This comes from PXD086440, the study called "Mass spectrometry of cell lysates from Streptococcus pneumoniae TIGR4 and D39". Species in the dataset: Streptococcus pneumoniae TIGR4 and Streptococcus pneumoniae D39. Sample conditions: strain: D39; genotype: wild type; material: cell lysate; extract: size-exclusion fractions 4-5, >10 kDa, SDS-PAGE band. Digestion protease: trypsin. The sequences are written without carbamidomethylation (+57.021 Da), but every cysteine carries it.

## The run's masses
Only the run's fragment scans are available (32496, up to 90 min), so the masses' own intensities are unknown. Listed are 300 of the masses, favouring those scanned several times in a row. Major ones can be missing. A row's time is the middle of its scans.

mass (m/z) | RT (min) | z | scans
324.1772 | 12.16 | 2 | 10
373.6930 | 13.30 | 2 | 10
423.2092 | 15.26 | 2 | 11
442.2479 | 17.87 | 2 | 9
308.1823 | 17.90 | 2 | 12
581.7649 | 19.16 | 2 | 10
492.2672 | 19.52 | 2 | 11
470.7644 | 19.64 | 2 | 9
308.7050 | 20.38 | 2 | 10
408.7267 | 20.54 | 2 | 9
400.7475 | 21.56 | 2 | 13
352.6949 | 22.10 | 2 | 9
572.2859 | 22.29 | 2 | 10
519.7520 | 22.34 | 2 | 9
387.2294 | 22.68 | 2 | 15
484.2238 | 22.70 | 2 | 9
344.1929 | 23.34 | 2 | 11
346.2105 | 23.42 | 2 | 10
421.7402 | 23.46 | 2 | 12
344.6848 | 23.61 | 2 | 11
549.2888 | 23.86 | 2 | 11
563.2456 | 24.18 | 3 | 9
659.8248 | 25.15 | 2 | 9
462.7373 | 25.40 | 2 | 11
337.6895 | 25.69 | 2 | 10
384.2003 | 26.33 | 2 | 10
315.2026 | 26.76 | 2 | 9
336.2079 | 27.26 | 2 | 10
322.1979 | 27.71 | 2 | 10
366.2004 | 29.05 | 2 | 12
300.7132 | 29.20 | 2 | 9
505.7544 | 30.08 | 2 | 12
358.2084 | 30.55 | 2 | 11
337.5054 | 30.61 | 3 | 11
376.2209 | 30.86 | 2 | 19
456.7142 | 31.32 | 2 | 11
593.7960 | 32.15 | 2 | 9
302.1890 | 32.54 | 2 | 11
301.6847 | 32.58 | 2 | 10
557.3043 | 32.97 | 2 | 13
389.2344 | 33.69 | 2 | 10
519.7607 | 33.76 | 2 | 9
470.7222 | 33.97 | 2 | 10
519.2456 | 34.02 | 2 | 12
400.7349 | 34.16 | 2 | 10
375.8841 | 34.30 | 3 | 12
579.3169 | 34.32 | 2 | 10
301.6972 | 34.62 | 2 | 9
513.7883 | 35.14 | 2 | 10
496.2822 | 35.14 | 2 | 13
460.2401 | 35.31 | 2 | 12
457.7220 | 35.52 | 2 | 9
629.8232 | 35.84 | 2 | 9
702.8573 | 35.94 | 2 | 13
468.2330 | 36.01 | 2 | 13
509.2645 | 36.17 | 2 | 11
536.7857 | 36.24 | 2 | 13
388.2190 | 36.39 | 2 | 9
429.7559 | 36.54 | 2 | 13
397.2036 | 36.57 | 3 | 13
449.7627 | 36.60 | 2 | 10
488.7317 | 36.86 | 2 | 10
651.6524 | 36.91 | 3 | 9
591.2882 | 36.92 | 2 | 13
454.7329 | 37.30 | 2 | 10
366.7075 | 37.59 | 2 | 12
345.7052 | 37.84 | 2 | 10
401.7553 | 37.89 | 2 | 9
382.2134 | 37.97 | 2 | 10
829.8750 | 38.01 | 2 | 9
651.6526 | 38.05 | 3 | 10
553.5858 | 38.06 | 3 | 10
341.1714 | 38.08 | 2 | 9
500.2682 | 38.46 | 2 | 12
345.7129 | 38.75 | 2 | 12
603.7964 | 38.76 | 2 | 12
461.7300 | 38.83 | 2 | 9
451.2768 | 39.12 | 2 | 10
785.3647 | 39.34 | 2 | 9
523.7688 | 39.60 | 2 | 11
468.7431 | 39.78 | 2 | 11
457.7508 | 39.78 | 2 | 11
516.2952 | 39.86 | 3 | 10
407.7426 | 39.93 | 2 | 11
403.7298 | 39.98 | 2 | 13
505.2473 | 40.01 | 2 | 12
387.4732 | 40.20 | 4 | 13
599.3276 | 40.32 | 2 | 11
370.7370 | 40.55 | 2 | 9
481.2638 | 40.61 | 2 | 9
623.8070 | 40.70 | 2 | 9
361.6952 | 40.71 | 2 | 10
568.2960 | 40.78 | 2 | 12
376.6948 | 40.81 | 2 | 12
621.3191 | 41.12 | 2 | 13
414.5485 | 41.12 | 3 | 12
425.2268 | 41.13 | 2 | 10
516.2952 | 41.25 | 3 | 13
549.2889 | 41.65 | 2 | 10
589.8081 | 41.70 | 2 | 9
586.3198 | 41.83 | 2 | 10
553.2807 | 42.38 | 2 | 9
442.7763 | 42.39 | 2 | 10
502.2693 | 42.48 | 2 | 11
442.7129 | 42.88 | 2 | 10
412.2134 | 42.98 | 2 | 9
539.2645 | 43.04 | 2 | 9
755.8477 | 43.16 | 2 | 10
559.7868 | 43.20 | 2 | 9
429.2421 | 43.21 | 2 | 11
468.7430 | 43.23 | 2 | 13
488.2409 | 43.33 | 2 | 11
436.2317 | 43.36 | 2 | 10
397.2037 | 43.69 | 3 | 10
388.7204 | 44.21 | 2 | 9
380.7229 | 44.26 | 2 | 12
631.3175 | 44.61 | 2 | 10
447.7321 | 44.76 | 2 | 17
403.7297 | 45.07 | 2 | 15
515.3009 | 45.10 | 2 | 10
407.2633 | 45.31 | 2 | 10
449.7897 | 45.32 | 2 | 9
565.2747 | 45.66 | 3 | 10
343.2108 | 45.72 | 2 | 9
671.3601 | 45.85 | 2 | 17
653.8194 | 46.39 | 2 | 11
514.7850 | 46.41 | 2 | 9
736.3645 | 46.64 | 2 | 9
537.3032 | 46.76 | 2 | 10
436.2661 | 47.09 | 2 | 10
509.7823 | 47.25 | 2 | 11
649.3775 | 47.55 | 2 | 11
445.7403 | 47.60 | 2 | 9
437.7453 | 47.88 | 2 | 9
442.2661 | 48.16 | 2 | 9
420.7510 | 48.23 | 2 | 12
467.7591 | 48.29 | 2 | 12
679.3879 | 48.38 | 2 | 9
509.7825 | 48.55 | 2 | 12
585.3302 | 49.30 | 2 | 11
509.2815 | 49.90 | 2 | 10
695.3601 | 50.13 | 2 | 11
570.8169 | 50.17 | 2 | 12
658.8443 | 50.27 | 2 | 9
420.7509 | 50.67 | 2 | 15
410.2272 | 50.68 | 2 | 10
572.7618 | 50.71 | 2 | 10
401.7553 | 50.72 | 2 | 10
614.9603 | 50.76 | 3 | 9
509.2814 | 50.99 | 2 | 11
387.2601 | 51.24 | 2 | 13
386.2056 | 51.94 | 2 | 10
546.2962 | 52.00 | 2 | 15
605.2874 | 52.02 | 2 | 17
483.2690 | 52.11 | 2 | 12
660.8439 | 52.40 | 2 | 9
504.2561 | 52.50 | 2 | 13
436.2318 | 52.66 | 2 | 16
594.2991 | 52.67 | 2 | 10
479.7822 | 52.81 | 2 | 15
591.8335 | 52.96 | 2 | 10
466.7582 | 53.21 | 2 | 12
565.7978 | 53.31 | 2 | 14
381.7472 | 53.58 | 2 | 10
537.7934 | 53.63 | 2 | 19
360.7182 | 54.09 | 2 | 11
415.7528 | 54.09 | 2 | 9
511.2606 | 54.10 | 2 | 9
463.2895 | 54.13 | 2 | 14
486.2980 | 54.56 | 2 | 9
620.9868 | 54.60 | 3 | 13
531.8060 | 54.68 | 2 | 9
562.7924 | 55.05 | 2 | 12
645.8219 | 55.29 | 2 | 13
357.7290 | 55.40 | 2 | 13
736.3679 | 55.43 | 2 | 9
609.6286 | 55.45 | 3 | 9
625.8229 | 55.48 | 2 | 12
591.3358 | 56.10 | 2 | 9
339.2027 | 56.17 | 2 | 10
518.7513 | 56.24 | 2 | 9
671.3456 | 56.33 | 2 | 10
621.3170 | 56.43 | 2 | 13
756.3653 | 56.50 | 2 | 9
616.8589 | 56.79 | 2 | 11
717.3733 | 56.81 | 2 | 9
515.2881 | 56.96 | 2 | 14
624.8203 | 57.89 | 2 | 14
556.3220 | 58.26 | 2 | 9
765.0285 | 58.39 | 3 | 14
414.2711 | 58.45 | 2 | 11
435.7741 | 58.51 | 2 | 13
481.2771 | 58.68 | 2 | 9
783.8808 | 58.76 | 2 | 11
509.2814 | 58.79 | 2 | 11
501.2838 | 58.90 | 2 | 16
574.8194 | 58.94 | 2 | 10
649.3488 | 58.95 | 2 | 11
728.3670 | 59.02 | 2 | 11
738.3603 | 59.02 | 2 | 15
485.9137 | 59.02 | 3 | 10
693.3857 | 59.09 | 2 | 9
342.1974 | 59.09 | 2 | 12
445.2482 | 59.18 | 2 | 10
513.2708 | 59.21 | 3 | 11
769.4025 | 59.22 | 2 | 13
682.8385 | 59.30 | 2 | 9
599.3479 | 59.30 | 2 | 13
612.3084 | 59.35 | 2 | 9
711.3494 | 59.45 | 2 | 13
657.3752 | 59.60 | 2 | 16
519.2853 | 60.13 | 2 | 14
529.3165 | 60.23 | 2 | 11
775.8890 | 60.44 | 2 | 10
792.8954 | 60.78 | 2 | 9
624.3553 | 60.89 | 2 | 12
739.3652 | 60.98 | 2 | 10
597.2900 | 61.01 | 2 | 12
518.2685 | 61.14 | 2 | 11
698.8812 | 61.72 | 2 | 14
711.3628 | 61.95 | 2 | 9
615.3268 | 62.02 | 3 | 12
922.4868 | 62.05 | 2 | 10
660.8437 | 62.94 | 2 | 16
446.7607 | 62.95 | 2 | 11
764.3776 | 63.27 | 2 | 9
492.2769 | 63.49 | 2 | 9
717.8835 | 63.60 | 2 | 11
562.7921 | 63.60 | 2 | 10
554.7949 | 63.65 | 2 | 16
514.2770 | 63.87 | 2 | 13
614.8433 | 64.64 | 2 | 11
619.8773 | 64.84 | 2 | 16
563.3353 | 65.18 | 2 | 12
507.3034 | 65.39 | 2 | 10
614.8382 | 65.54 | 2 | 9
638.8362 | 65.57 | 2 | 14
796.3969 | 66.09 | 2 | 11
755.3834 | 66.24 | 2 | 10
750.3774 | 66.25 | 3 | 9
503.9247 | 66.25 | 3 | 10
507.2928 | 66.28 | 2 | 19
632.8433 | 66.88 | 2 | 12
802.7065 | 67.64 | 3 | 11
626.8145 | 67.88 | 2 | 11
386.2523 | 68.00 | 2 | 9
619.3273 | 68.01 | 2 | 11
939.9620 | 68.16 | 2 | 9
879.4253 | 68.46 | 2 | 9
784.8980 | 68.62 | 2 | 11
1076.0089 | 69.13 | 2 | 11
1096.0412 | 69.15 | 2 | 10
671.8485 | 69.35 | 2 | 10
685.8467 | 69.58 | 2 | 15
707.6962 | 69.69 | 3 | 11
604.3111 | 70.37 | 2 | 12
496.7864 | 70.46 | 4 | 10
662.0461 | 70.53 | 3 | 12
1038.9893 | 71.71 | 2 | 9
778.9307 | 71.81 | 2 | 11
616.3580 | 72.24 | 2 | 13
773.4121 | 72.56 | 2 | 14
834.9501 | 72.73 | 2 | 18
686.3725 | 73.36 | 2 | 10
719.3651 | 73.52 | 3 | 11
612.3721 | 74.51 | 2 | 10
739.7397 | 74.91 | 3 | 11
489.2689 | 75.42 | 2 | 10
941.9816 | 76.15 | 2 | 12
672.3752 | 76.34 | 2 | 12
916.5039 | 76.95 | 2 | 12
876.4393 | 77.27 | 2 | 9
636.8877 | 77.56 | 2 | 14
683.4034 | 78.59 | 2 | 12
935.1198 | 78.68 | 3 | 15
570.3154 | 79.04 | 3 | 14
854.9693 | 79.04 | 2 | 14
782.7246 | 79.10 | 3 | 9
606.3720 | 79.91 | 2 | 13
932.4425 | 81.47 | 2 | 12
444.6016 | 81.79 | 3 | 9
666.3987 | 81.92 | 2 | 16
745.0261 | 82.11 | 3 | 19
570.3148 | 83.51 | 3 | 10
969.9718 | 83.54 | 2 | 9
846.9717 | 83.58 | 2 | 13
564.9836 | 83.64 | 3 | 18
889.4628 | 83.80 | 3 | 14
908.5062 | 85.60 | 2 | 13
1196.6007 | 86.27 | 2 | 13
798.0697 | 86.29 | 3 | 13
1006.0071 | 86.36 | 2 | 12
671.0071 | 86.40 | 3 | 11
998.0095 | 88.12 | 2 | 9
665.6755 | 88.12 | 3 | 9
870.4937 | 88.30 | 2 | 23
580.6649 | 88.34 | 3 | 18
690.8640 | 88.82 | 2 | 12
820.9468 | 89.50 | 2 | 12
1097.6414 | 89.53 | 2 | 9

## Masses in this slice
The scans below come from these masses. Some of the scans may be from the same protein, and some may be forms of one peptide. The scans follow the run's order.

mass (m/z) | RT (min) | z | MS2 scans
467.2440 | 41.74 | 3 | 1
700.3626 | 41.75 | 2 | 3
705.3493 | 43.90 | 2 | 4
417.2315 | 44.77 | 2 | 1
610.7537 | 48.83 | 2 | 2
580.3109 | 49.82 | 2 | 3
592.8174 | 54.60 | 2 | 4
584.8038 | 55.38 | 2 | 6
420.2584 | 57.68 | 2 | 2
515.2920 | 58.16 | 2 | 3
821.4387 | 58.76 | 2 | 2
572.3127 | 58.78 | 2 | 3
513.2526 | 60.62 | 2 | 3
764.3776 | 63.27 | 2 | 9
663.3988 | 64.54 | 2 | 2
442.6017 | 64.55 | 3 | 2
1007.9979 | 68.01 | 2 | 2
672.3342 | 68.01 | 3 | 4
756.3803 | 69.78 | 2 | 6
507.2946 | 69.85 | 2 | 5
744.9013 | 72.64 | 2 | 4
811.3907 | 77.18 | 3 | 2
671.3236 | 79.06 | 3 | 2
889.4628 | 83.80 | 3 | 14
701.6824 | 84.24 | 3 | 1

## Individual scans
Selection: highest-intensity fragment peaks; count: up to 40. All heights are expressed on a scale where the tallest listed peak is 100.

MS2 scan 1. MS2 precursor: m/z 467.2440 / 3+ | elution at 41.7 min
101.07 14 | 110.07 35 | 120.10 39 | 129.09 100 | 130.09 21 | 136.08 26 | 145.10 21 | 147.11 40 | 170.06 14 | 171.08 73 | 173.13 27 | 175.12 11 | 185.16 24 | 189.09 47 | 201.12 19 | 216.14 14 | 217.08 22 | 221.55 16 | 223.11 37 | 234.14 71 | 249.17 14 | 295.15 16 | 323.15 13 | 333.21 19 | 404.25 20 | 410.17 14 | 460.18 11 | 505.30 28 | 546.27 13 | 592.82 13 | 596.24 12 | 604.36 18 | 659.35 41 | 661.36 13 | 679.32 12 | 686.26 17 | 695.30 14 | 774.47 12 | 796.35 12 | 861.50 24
Fragment assignments: 147.11 is y1 +K, 234.14 is y2 +S, 333.21 is y3 +V, 404.25 is y4 +A, 505.30 is y5 +T, 604.36 is y6 +V, 774.47 is y8 +AV, 861.50 is y9 +S, 217.08 is b2 +TD, 796.35 is b9, 130.09 is y1-NH3, 216.14 is y2-H2O, 189.09 is a2, 323.15 is int(GGAH), 110.07 is H immonium
Suggested sequence: TDGGAHSAVVTAVSK (confident, 99%)
Source protein: Alcohol dehydrogenase (SPD_0265, A0A0H2ZPZ1)

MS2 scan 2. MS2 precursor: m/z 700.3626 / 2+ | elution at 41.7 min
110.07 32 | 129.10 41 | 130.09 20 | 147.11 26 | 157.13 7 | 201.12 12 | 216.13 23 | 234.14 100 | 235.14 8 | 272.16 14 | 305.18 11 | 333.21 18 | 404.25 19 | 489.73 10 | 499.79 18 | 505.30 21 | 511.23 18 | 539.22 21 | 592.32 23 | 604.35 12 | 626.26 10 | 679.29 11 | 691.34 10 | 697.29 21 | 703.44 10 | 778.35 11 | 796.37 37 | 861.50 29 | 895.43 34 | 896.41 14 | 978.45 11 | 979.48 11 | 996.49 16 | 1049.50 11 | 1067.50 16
Same neutral mass as scan 1, in a different charge state and at about the same time. Shared peaks include that scan's b9, y1, y2, y3, y4, y5 and y9.
Fragment assignments: 147.11 is y1 +K, 234.14 is y2 +S, 333.21 is y3 +V, 404.25 is y4 +A, 505.30 is y5 +T, 703.44 is y7 +VV, 861.50 is y9 +SA, 499.79 is y10++ +H, 592.32 is y13++ +GGA, 539.22 is b6, 626.26 is b7 +S, 697.29 is b8 +A, 796.37 is b9 +V, 895.43 is b10 +V, 996.49 is b11 +T, 1067.50 is b12 +A, 129.10 is y1-H2O, 130.09 is y1-NH3, 216.13 is y2-H2O, 679.29 is b8-H2O, 778.35 is b9-H2O, 978.45 is b11-H2O, 489.73 is b11-H2O++, 1049.50 is b12-H2O, 511.23 is a6, 201.12 is int(VT), 272.16 is int(VTA), 110.07 is H immonium
Suggested sequence: TDGGAHSAVVTAVSK (confident, 99%)
Source protein: Alcohol dehydrogenase (SPD_0265, A0A0H2ZPZ1)

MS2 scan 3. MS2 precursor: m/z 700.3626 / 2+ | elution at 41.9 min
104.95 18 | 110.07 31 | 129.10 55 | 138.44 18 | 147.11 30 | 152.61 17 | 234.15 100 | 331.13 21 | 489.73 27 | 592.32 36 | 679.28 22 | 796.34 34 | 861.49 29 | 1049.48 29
The same precursor as scan 2 and at about the same time. The peaks in common include scan 2's y1, y2, y9 and y13++.
Fragment assignments: 147.11 is y1 +K, 234.15 is y2 +S, 861.49 is y9, 592.32 is y13++, 331.13 is b4, 796.34 is b9, 129.10 is y1-H2O, 679.28 is b8-H2O, 489.73 is b11-H2O++, 1049.48 is b12-H2O, 110.07 is H immonium
Suggested sequence: TDGGAHSAVVTAVSK (fairly confident, 90%)
Source protein: Alcohol dehydrogenase (SPD_0265, A0A0H2ZPZ1)

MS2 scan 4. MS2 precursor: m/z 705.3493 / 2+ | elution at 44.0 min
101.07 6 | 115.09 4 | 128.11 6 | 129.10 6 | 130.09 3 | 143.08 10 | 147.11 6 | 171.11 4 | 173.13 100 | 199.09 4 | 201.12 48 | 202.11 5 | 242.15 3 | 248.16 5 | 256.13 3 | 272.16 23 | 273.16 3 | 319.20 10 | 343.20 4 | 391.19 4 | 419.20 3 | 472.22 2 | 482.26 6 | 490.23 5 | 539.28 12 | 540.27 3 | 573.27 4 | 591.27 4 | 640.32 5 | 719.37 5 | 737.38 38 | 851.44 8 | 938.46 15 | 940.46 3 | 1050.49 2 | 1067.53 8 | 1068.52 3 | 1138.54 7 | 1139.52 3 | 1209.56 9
Fragment assignments: 147.11 is y1 +K, 248.16 is y2 +T, 319.20 is y3 +A, 482.26 is y4 +Y, 539.28 is y5 +G, 640.32 is y6 +T, 737.38 is y7 +P, 851.44 is y8 +N, 938.46 is y9 +S, 1138.54 is y11 +AE, 1209.56 is y12 +A, 201.12 is b2 +TV, 272.16 is b3 +A, 343.20 is b4 +A, 129.10 is y1-H2O, 130.09 is y1-NH3, 719.37 is y7-H2O, 1050.49 is y10-NH3, 173.13 is a2, 115.09 is int(AA-CO), 143.08 is int(AA), 171.11 is int(VA), 242.15 is int(VAA), 490.23 is int(PTGYA)
Suggested sequence: TVAAESNPTGYATK (confident, 99%)
Source protein: Phosphopentomutase (deoB, Q04L81)

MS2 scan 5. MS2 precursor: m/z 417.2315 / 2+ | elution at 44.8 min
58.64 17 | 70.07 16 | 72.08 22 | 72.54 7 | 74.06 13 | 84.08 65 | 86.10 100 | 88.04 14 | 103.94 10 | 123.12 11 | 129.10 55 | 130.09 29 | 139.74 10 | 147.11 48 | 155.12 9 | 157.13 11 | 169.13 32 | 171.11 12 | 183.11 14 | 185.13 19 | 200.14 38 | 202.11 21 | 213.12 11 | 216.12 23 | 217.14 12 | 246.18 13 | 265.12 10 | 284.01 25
Fragment assignments: nothing assigned
Suggested sequence: no peptide assigned

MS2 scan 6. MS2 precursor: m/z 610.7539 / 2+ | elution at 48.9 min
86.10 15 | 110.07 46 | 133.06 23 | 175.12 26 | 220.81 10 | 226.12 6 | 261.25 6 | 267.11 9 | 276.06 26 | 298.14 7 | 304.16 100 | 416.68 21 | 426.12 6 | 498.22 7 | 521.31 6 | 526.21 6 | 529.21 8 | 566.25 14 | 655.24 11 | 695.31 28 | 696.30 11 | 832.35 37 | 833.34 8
Fragment assignments: 175.12 is y1 +R, 304.16 is y2 +E, 566.25 is y4 +FD, 695.31 is y5 +E, 832.35 is y6 +H, 416.68 is y6++, 276.06 is b2 +DC, 526.21 is b4 +LH, 655.24 is b5 +E, 498.22 is a4, 267.11 is int(HE), 529.21 is int(HEFD), 86.10 is L/I immonium, 110.07 is H immonium
Suggested sequence: DCLHEFDER (confident, 99%)
Source protein: Phosphopentomutase (deoB, Q04L81)

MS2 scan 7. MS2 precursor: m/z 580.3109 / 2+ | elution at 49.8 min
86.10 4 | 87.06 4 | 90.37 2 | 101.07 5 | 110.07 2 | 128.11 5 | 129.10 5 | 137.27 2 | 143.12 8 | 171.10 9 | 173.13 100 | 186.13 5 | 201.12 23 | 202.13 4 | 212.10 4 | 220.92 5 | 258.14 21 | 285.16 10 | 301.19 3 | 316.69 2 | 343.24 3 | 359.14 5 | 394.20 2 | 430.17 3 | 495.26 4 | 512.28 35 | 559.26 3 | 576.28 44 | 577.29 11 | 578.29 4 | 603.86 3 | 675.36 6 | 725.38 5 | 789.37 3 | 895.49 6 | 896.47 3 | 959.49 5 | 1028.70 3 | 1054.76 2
Fragment assignments: 576.28 is y5, 675.36 is y6 +V, 959.49 is y9 +GLN, 201.12 is b2 +TV, 258.14 is b3 +G, 129.10 is y1-H2O, 512.28 is y5-CH4SO, 559.26 is y5-NH3, 173.13 is a2, 212.10 is int(PN), 285.16 is int(GLN), 359.14 is int(PNM[Oxidation]), 430.17 is int(PNM[Oxidation]A), 86.10 is L/I immonium, 87.06 is N immonium
Suggested sequence: TVGLNVPNM[Oxidation]AK (fairly confident, 90%)
Source protein: Phosphopentomutase (deoB, Q04L81)

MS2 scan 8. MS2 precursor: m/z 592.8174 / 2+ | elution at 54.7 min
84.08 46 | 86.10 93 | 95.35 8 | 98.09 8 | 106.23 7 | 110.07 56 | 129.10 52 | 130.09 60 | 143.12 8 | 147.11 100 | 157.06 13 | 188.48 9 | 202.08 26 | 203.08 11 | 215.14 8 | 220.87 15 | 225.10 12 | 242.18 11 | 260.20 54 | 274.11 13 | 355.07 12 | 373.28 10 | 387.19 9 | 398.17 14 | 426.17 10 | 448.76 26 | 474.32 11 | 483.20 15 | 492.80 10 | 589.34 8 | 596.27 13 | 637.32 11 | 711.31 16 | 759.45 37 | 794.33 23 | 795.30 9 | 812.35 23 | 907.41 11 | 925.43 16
Fragment assignments: 147.11 is y1 +K, 260.20 is y2 +L, 373.28 is y3 +L, 474.32 is y4 +T, 589.34 is y5 +D, 759.45 is y7 +GI, 448.76 is y8++ +H, 202.08 is b2 +SN, 426.17 is b4 +SH, 483.20 is b5 +G, 596.27 is b6 +I, 711.31 is b7 +D, 812.35 is b8 +T, 925.43 is b9 +L, 129.10 is y1-H2O, 130.09 is y1-NH3, 794.33 is b8-H2O, 398.17 is b8-NH3++, 907.41 is b9-H2O, 225.10 is int(SH), 84.08 is K-NH3 immonium, 86.10 is L/I immonium, 110.07 is H immonium
Suggested sequence: SNSHGIDTLLK (confident, 99%)
Source protein: Phosphopentomutase (deoB, Q04L81)

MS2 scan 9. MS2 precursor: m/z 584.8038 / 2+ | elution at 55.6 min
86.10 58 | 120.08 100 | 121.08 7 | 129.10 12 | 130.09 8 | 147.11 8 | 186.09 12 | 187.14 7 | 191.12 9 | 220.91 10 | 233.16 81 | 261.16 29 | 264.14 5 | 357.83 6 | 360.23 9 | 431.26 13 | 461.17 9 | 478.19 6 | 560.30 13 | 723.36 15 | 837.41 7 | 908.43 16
Fragment assignments: 147.11 is y1 +K, 360.23 is y3 +NV, 431.26 is y4 +A, 560.30 is y5 +E, 723.36 is y6 +Y, 837.41 is y7 +N, 908.43 is y8 +A, 261.16 is b2 +LF, 129.10 is y1-H2O, 130.09 is y1-NH3, 233.16 is a2, 186.09 is int(AN), 478.19 is int(ANYE), 86.10 is L/I immonium, 120.08 is F immonium
Suggested sequence: LFANYEANVK (confident, 99%)
Source protein: Aminopeptidase (pepC, A0A0H2ZR44)

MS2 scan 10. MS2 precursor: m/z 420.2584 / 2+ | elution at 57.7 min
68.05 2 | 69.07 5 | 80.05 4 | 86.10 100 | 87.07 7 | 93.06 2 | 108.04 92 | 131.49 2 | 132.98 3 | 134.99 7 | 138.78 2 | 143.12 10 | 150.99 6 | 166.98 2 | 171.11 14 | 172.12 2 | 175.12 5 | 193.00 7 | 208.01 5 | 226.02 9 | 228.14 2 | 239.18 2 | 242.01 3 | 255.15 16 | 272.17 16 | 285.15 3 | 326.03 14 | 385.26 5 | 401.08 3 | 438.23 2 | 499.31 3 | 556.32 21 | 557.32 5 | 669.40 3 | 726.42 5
Fragment assignments: 175.12 is y1 +R, 272.17 is y2 +P, 385.26 is y3 +I, 499.31 is y4 +N, 556.32 is y5 +G, 669.40 is y6 +L, 726.42 is y7 +G, 171.11 is b2 +IG, 255.15 is y2-NH3, 438.23 is b5-NH3, 143.12 is a2, 285.15 is int(LGN), 86.10 is L/I immonium, 172.12 is b2 M+1
Suggested sequence: IGLGNIPR (confident, 99%)
Source protein: Phosphopentomutase (deoB, Q04L81)

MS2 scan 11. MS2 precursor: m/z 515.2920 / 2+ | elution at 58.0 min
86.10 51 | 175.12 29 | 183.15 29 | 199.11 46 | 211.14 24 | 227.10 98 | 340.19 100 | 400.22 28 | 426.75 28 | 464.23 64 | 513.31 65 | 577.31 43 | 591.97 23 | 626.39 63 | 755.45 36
Fragment assignments: 175.12 is y1 +R, 464.23 is y4 +AAM[Oxidation], 577.31 is y5 +I, 211.14 is b2 +LP, 340.19 is b3 +E, 513.31 is y5-CH4SO, 183.15 is a2, 199.11 is int(PE-CO), 227.10 is int(PE), 86.10 is L/I immonium
Suggested sequence: LPEIIAAM[Oxidation]R (confident, 99%)
Source protein: Phosphopentomutase (deoB, Q04L81)

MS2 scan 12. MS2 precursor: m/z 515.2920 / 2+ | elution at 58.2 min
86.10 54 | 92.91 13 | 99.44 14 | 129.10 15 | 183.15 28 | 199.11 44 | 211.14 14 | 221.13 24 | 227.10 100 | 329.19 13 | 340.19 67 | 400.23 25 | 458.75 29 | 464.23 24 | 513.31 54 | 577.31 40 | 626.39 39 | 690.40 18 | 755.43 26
Same precursor as scan 11 and at about the same time. Recurring here: scan 11's b2, b3, y4 and y5.
Fragment assignments: 464.23 is y4, 577.31 is y5 +I, 690.40 is y6 +I, 458.75 is y8++ +PE, 211.14 is b2 +LP, 340.19 is b3 +E, 183.15 is a2, 199.11 is int(PE-CO), 227.10 is int(PE), 86.10 is L/I immonium
Suggested sequence: LPEIIAAM[Oxidation]R (confident, 99%)
Source protein: Phosphopentomutase (deoB, Q04L81)

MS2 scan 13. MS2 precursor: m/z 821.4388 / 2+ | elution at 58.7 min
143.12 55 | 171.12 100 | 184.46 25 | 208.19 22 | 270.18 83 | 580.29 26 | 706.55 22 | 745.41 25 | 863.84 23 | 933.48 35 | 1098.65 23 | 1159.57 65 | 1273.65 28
Fragment assignments: 745.41 is y7, 933.48 is y9 +ST, 1159.57 is y11 +PE, 580.29 is y11++, 1273.65 is y12 +N, 270.18 is b3 +AVV, 143.12 is a2
Suggested sequence: AVVVNPESTGVAIEEK (fairly confident, 90%)
Source protein: Alcohol dehydrogenase (SPD_0265, A0A0H2ZPZ1)

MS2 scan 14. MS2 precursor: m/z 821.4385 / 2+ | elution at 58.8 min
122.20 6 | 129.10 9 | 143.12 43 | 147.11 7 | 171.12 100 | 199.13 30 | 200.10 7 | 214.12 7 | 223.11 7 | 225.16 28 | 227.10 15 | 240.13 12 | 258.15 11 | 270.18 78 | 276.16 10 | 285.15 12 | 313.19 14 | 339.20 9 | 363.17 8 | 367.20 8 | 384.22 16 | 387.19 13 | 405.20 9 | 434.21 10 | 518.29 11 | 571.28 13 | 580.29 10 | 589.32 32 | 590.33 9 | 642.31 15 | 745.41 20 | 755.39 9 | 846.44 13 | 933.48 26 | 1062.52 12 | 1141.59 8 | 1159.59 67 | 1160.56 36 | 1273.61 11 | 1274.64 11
Same precursor as scan 13 and at about the same time. Recurring here: scan 13's b3, y7, y9, y11 and y11++.
Fragment assignments: 147.11 is y1 +K, 276.16 is y2 +E, 405.20 is y3 +E, 518.29 is y4 +I, 589.32 is y5 +A, 745.41 is y7 +GV, 846.44 is y8 +T, 933.48 is y9 +S, 1062.52 is y10 +E, 1159.59 is y11 +P, 580.29 is y11++, 1273.61 is y12 +N, 270.18 is b3 +AVV, 129.10 is y1-H2O, 258.15 is y2-H2O, 387.19 is y3-H2O, 1141.59 is y11-H2O, 571.28 is y11-H2O++, 143.12 is a2, 214.12 is int(VN), 227.10 is int(PE), 313.19 is int(VVN)
Suggested sequence: AVVVNPESTGVAIEEK (confident, 99%)
Source protein: Alcohol dehydrogenase (SPD_0265, A0A0H2ZPZ1)

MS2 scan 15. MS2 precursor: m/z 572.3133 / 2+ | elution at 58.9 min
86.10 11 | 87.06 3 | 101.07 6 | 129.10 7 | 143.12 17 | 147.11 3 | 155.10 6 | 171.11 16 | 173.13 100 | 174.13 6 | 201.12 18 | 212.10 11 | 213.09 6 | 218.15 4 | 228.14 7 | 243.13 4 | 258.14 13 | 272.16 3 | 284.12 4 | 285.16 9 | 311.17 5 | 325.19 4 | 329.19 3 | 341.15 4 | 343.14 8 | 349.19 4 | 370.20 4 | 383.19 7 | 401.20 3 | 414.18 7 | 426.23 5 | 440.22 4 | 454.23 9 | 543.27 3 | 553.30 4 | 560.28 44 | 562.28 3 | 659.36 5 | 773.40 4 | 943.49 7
Against scan 7, this peptide measures about 16.00 Da lighter. Shared peaks include scan 7's b2 and b3. Shifted by that mass: that scan's y5 to 560.28, y6 to 659.36, y9 to 943.49.
Fragment assignments: 147.11 is y1 +K, 218.15 is y2 +A, 349.19 is y3 +M, 560.28 is y5 +PN, 659.36 is y6 +V, 773.40 is y7 +N, 943.49 is y9 +GL, 201.12 is b2 +TV, 258.14 is b3 +G, 129.10 is y1-H2O, 173.13 is a2, 143.12 is int(GL-CO), 171.11 is int(GL), 212.10 is int(PN), 228.14 is int(LN), 285.16 is int(GLN), 311.17 is int(NVP), 343.14 is int(PNM), 414.18 is int(PNMA), 86.10 is L/I immonium, 87.06 is N immonium, 174.13 is a2 M+1
Suggested sequence: TVGLNVPNMAK (confident, 99%)
Source protein: Phosphopentomutase (deoB, Q04L81)

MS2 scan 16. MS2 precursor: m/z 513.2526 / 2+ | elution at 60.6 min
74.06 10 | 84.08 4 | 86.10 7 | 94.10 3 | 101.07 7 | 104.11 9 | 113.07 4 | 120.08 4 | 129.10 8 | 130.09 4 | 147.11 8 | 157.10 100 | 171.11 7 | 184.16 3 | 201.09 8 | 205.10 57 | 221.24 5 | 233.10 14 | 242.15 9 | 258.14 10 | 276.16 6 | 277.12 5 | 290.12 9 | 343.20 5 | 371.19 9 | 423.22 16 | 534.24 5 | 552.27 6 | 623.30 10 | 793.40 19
Fragment assignments: 147.11 is y1 +K, 276.16 is y2 +E, 423.22 is y3 +F, 552.27 is y4 +E, 623.30 is y5 +A, 793.40 is y7 +GL, 233.10 is b2 +TM, 290.12 is b3 +G, 129.10 is y1-H2O, 130.09 is y1-NH3, 258.14 is y2-H2O, 74.06 is a1, 205.10 is a2, 171.11 is int(GL), 201.09 is int(AE), 242.15 is int(GLA), 277.12 is int(EF), 371.19 is int(GLAE), 84.08 is K-NH3 immonium, 86.10 is L/I immonium, 120.08 is F immonium
Suggested sequence: TMGLAEFEK (confident, 99%)
Source protein: Phosphopentomutase (deoB, Q04L81)

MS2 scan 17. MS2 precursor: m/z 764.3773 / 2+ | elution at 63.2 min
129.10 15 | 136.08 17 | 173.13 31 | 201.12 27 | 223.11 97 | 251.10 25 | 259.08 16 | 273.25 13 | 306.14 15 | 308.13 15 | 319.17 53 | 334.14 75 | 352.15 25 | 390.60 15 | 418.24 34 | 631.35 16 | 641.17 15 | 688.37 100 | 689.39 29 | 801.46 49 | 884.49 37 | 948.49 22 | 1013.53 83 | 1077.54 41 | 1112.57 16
Fragment assignments: 319.17 is y3 +GSR, 418.24 is y4 +V, 631.35 is y6 +NV, 688.37 is y7 +G, 801.46 is y8 +L, 948.49 is y9 +M[Oxidation], 1077.54 is y10 +E, 251.10 is b2 +SY, 352.15 is b3 +T, 1013.53 is y10-CH4SO, 334.14 is b3-H2O, 223.11 is a2, 173.13 is int(TV-CO), 201.12 is int(TV), 136.08 is Y immonium
Suggested sequence: SYTVEM[Oxidation]LGNVVGSR (confident, 99%)
Source protein: Aminopeptidase (pepC, A0A0H2ZR44)

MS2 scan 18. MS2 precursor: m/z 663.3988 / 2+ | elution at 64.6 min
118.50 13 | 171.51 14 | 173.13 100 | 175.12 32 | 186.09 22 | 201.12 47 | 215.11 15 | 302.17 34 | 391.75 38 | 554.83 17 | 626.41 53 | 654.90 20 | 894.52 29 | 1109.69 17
Fragment assignments: 175.12 is y1 +R, 626.41 is y6, 391.75 is y7++ +R, 201.12 is b2 +SI, 302.17 is b3 +T, 894.52 is y8-NH3, 554.83 is y10-NH3++, 173.13 is a2
Suggested sequence: SITLERPALLGR (fairly confident, 90%)
Source protein: Phosphopentomutase (deoB, Q04L81)

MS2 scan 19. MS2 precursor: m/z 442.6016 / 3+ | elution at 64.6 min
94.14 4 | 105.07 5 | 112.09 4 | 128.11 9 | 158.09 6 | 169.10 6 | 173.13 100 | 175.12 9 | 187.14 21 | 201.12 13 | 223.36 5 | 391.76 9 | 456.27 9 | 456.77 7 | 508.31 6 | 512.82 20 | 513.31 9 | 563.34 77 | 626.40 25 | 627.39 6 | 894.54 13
The same neutral mass as scan 18, in a different charge state and at about the same time. Shared peaks include that scan's b2, y1, y6 and y7++.
Fragment assignments: 175.12 is y1 +R, 626.40 is y6, 391.76 is y7++ +R, 456.27 is y8++ +E, 512.82 is y9++ +L, 563.34 is y10++ +T, 201.12 is b2 +SI, 158.09 is y1-NH3, 173.13 is a2, 169.10 is int(PA), 112.09 is R-NH3 immonium
Suggested sequence: SITLERPALLGR (confident, 99%)
Source protein: Phosphopentomutase (deoB, Q04L81)

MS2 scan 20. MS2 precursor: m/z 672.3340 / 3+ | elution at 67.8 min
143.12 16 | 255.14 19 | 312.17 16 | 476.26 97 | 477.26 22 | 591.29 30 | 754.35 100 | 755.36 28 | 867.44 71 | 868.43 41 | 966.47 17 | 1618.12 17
Fragment assignments: 476.26 is y4, 591.29 is y5 +D, 754.35 is y6 +Y, 867.44 is y7 +I, 255.14 is y2-NH3, 312.17 is y3-NH3
Suggested sequence: ETNKPYSGTAVIYDFGPR (tentative, 60%)
Source protein: Phosphopentomutase (deoB, Q04L81), if the peptide is right

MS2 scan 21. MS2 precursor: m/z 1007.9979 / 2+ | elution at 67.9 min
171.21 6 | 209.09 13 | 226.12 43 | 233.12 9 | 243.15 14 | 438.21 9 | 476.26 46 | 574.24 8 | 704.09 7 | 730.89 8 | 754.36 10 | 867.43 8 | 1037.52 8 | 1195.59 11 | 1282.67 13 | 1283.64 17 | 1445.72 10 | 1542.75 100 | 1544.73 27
Fragment assignments: 476.26 is y4, 754.36 is y6 +YD, 867.43 is y7 +I, 1195.59 is y11, 1282.67 is y12 +S, 1445.72 is y13 +Y, 1542.75 is y14 +P, 243.15 is int(NK)
Suggested sequence: ETNKPYSGTAVIYDFGPR (fairly confident, 90%)
Source protein: Phosphopentomutase (deoB, Q04L81)

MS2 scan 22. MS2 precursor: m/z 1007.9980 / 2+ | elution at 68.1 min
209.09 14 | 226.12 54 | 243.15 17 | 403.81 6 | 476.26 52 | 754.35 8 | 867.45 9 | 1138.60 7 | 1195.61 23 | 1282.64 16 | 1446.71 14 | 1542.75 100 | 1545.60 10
Same precursor as scan 21 and at about the same time. The peaks in common include that scan's y4, y6, y11, y12 and y14.
Fragment assignments: 476.26 is y4, 754.35 is y6 +YD, 1138.60 is y10, 1195.61 is y11 +G, 1282.64 is y12 +S, 1542.75 is y14 +PY, 243.15 is int(NK)
Suggested sequence: ETNKPYSGTAVIYDFGPR (fairly confident, 90%)
Source protein: Phosphopentomutase (deoB, Q04L81)

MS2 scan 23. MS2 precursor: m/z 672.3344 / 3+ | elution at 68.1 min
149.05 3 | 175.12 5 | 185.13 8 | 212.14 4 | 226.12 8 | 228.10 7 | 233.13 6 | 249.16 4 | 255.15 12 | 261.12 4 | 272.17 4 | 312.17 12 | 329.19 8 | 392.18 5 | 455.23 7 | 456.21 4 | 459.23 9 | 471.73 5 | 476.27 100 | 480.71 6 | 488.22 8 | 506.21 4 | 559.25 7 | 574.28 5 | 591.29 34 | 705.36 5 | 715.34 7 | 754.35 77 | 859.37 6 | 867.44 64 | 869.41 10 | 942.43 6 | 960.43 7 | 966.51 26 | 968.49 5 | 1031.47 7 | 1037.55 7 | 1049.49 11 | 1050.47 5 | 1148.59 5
The same neutral mass as scan 21, at another charge and at about the same time. Shared peaks include that scan's y4, y6 and y7.
Fragment assignments: 175.12 is y1 +R, 272.17 is y2 +P, 329.19 is y3 +G, 476.27 is y4 +F, 591.29 is y5 +D, 754.35 is y6 +Y, 867.44 is y7 +I, 966.51 is y8 +V, 1037.55 is y9 +A, 1049.49 is b10, 255.15 is y2-NH3, 312.17 is y3-NH3, 459.23 is y4-NH3, 455.23 is b4-H2O, 456.21 is b4-NH3, 715.34 is b6-H2O, 960.43 is b9-H2O, 1031.47 is b10-H2O, 261.12 is int(PY)
Suggested sequence: ETNKPYSGTAVIYDFGPR (confident, 99%)
Source protein: Phosphopentomutase (deoB, Q04L81)

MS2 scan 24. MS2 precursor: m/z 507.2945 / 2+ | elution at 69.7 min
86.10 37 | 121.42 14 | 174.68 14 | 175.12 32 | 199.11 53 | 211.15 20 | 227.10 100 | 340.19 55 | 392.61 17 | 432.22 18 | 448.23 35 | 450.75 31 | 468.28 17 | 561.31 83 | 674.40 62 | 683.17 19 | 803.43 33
Compared with scan 11, this peptide measures about 16.00 Da lighter. Shared peaks include scan 11's b2, b3 and y1. Shifted by that mass: that scan's y4 to 448.23, y5 to 561.31.
Fragment assignments: 175.12 is y1 +R, 448.23 is y4 +AAM, 561.31 is y5 +I, 674.40 is y6 +I, 803.43 is y7 +E, 450.75 is y8++ +P, 211.15 is b2 +LP, 340.19 is b3 +E, 199.11 is int(PE-CO), 227.10 is int(PE), 86.10 is L/I immonium
Suggested sequence: LPEIIAAMR (confident, 99%)
Source protein: Phosphopentomutase (deoB, Q04L81)

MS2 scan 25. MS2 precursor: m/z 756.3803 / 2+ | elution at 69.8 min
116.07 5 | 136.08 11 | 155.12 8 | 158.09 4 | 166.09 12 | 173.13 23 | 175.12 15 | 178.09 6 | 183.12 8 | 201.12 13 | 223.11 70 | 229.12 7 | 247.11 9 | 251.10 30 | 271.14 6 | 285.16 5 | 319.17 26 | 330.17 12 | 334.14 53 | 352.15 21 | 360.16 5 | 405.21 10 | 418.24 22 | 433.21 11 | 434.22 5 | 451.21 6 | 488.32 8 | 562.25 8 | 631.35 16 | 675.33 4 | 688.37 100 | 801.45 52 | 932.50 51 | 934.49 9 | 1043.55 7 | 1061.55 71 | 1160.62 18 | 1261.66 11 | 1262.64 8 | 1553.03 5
Relative to scan 17, the neutral mass is about 15.99 Da lighter. The peaks in common include scan 17's b2, b3, y3, y4, y6, y7 and y8. Moved by the same mass: that scan's y9 to 932.50, y10 to 1061.55.
Fragment assignments: 175.12 is y1 +R, 319.17 is y3 +GS, 418.24 is y4 +V, 631.35 is y6 +NV, 688.37 is y7 +G, 801.45 is y8 +L, 932.50 is y9 +M, 1061.55 is y10 +E, 1160.62 is y11 +V, 1261.66 is y12 +T, 251.10 is b2 +SY, 352.15 is b3 +T, 158.09 is y1-NH3, 1043.55 is y10-H2O, 334.14 is b3-H2O, 433.21 is b4-H2O, 562.25 is b5-H2O, 223.11 is a2, 173.13 is int(TV-CO), 183.12 is int(TV-H2O), 201.12 is int(TV), 229.12 is int(VE), 271.14 is int(GNV), 330.17 is int(TVE), 136.08 is Y immonium
Suggested sequence: SYTVEMLGNVVGSR (confident, 99%)
Source protein: Aminopeptidase (pepC, A0A0H2ZR44)

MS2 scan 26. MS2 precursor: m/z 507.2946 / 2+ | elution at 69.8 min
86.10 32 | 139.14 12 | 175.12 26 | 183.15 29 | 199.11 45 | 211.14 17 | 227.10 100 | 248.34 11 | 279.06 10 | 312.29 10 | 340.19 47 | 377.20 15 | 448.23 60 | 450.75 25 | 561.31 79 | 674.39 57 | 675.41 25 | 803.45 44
The same precursor as scan 24 and at about the same time. The peaks in common include scan 24's b2, b3, y1, y4, y5, y6, y7 and y8++.
Fragment assignments: 175.12 is y1 +R, 377.20 is y3 +AM, 448.23 is y4 +A, 561.31 is y5 +I, 674.39 is y6 +I, 803.45 is y7 +E, 450.75 is y8++ +P, 211.14 is b2 +LP, 340.19 is b3 +E, 183.15 is a2, 199.11 is int(PE-CO), 227.10 is int(PE), 86.10 is L/I immonium
Suggested sequence: LPEIIAAMR (confident, 99%)
Source protein: Phosphopentomutase (deoB, Q04L81)

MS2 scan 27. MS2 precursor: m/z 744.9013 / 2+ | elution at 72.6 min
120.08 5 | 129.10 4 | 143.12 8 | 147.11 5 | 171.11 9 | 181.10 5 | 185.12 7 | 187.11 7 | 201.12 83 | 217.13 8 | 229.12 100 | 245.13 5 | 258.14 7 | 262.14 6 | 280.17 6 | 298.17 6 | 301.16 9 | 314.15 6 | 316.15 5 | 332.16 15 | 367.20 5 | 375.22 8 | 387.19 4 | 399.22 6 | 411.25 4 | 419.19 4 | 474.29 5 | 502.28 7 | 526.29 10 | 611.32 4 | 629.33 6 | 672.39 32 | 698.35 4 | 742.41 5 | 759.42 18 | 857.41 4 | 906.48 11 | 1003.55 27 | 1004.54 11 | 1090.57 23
Fragment assignments: 147.11 is y1 +K, 262.14 is y2 +D, 375.22 is y3 +L, 474.29 is y4 +V, 672.39 is y6 +PT, 759.42 is y7 +S, 906.48 is y8 +F, 1003.55 is y9 +P, 502.28 is y9++, 1090.57 is y10 +S, 229.12 is b2 +DL, 399.22 is b4 +AV, 129.10 is y1-H2O, 742.41 is y7-NH3, 201.12 is a2, 143.12 is int(AV-CO), 171.11 is int(AV), 187.11 is int(VS), 217.13 is int(PF-CO), 245.13 is int(PF), 258.14 is int(AVS), 280.17 is int(PTV-H2O), 298.17 is int(PTV), 314.15 is int(SPF-H2O), 332.16 is int(SPF), 526.29 is int(PTVLD), 629.33 is int(PFSPTV), 120.08 is F immonium
Suggested sequence: DLAVSPFSPTVLDK (confident, 99%)
Source protein: Phosphopentomutase (deoB, Q04L81)

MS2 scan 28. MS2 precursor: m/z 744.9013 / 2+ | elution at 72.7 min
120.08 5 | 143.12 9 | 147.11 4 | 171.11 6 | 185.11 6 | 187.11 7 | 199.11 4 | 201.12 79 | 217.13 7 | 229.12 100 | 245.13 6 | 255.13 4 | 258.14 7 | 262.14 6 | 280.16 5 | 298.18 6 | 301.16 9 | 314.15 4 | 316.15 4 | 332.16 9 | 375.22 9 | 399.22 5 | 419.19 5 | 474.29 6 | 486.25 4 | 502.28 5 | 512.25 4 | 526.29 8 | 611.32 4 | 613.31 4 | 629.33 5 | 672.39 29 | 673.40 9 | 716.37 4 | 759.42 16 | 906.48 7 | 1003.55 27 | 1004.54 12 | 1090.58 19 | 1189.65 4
Same precursor as scan 27 and at about the same time. Shared peaks include that scan's y3, y4, y6, y7, y8, y9, y9++ and y10.
Fragment assignments: 147.11 is y1 +K, 262.14 is y2 +D, 375.22 is y3 +L, 474.29 is y4 +V, 672.39 is y6 +PT, 759.42 is y7 +S, 906.48 is y8 +F, 1003.55 is y9 +P, 502.28 is y9++, 1090.58 is y10 +S, 1189.65 is y11 +V, 229.12 is b2 +DL, 399.22 is b4 +AV, 486.25 is b5 +S, 201.12 is a2, 143.12 is int(AV-CO), 171.11 is int(AV), 187.11 is int(VS), 199.11 is int(PT), 217.13 is int(PF-CO), 245.13 is int(PF), 258.14 is int(AVS), 280.16 is int(PTV-H2O), 298.18 is int(PTV), 314.15 is int(SPF-H2O), 332.16 is int(SPF), 419.19 is int(SPFS), 526.29 is int(PTVLD), 629.33 is int(PFSPTV), 120.08 is F immonium
Suggested sequence: DLAVSPFSPTVLDK (confident, 99%)
Source protein: Phosphopentomutase (deoB, Q04L81)

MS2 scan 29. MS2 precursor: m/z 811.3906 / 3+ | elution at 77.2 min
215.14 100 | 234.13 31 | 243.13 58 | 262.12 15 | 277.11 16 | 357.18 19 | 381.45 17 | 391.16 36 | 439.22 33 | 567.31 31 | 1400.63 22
Fragment assignments: 439.22 is y3 +YEK, 567.31 is y4 +K, 243.13 is b2 +LE, 357.18 is b3 +N, 1400.63 is b12-NH3, 215.14 is a2, 234.13 is int(NF-CO), 262.12 is int(NF), 391.16 is int(ENF)
Suggested sequence: LENFELSQAHTFFWDKYEK (tentative, 60%)
Source protein: Aminopeptidase (pepC, A0A0H2ZR44), if the peptide is right

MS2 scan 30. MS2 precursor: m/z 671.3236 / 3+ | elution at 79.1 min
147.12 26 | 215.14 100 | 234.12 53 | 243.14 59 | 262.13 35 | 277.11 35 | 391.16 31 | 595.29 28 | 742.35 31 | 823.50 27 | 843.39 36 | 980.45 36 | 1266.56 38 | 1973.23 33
Fragment assignments: 147.12 is y1 +K, 595.29 is y4 +FWD, 742.35 is y5 +F, 843.39 is y6 +T, 980.45 is y7 +H, 243.14 is b2 +LE, 215.14 is a2, 391.16 is int(ENF)
Suggested sequence: LENFELSQAHTFFWDK (fairly confident, 90%)
Source protein: Aminopeptidase (pepC, A0A0H2ZR44)

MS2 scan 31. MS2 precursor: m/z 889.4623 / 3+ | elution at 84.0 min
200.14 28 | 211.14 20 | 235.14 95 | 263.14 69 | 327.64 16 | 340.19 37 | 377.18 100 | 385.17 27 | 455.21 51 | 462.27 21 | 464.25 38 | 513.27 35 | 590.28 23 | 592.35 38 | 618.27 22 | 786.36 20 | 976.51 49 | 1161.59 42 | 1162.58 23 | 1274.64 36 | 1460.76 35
Fragment assignments: 464.25 is y4, 592.35 is y5 +K, 976.51 is y9, 1161.59 is y11 +NA, 263.14 is b2 +YV, 377.18 is b3 +N, 235.14 is a2, 211.14 is int(LP), 340.19 is int(PLE), 385.17 is int(PTAD), 455.21 is int(PLED), 513.27 is int(PTADK)
Suggested sequence: YVNLPLEDYVSVINAPTADKPYGK (fairly confident, 90%)
Source protein: Aminopeptidase (pepC, A0A0H2ZR44)

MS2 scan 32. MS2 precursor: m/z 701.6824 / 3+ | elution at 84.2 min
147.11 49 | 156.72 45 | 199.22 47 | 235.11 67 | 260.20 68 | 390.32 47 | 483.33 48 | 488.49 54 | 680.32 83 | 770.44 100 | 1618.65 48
Fragment assignments: 147.11 is y1 +K, 260.20 is y2 +I, 680.32 is y6, 483.33 is b5, 770.44 is b8 +ATD
Suggested sequence: KAGILATDVYDFESSMDIK (fairly confident, 90%)
Source protein: Aminopeptidase (pepC, A0A0H2ZR44)

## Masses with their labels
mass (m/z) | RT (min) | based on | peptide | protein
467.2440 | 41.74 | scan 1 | TDGGAHSAVVTAVSK | Alcohol dehydrogenase (A0A0H2ZPZ1)
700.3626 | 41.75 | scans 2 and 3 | TDGGAHSAVVTAVSK | Alcohol dehydrogenase (A0A0H2ZPZ1)
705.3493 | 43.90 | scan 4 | TVAAESNPTGYATK | deoB
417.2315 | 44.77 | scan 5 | unassigned | -
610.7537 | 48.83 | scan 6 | DCLHEFDER | deoB
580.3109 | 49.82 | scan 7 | TVGLNVPNM[Oxidation]AK | deoB
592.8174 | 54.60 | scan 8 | SNSHGIDTLLK | deoB
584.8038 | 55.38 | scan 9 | LFANYEANVK | pepC
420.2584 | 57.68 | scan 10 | IGLGNIPR | deoB
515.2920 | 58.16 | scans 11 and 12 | LPEIIAAM[Oxidation]R | deoB
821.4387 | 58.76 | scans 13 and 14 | AVVVNPESTGVAIEEK | Alcohol dehydrogenase (A0A0H2ZPZ1)
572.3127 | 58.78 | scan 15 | TVGLNVPNMAK | deoB
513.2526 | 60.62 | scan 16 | TMGLAEFEK | deoB
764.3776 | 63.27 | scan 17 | SYTVEM[Oxidation]LGNVVGSR | pepC
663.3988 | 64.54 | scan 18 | SITLERPALLGR | deoB
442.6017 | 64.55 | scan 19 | SITLERPALLGR | deoB
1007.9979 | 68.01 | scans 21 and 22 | ETNKPYSGTAVIYDFGPR | deoB
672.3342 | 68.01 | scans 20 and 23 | ETNKPYSGTAVIYDFGPR | deoB
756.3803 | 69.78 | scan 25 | SYTVEMLGNVVGSR | pepC
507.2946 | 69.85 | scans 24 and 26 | LPEIIAAMR | deoB
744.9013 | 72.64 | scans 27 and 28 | DLAVSPFSPTVLDK | deoB
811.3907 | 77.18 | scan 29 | LENFELSQAHTFFWDKYEK (uncertain) | pepC, if the peptide is right
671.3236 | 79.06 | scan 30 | LENFELSQAHTFFWDK | pepC
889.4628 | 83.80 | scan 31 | YVNLPLEDYVSVINAPTADKPYGK | pepC
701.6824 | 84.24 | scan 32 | KAGILATDVYDFESSMDIK | pepC

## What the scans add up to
- Scans 1, 2, 3, 13 and 14: 2 peptides of Alcohol dehydrogenase (SPD_0265, A0A0H2ZPZ1). These scans cover residues 3-18 and 228-242 of its 339 residues.
- Scans 4, 6, 7, 8, 10, 11, 12, 15, 16, 18, 19, 21, 22, 23, 24, 26, 27 and 28: 10 peptides of Phosphopentomutase (deoB, Q04L81). These scans cover residues 45-63, 69-82, 134-151, 191-202, 223-236, 268-287 and 312-329 of its 403 residues. Scan 20 may belong here too.
- Scans 9, 17, 25, 30, 31 and 32: 5 peptides of Aminopeptidase (pepC, A0A0H2ZR44). These scans cover residues 12-21, 88-103, 251-288 and 327-345 of its 444 residues. Scan 29 may belong here too.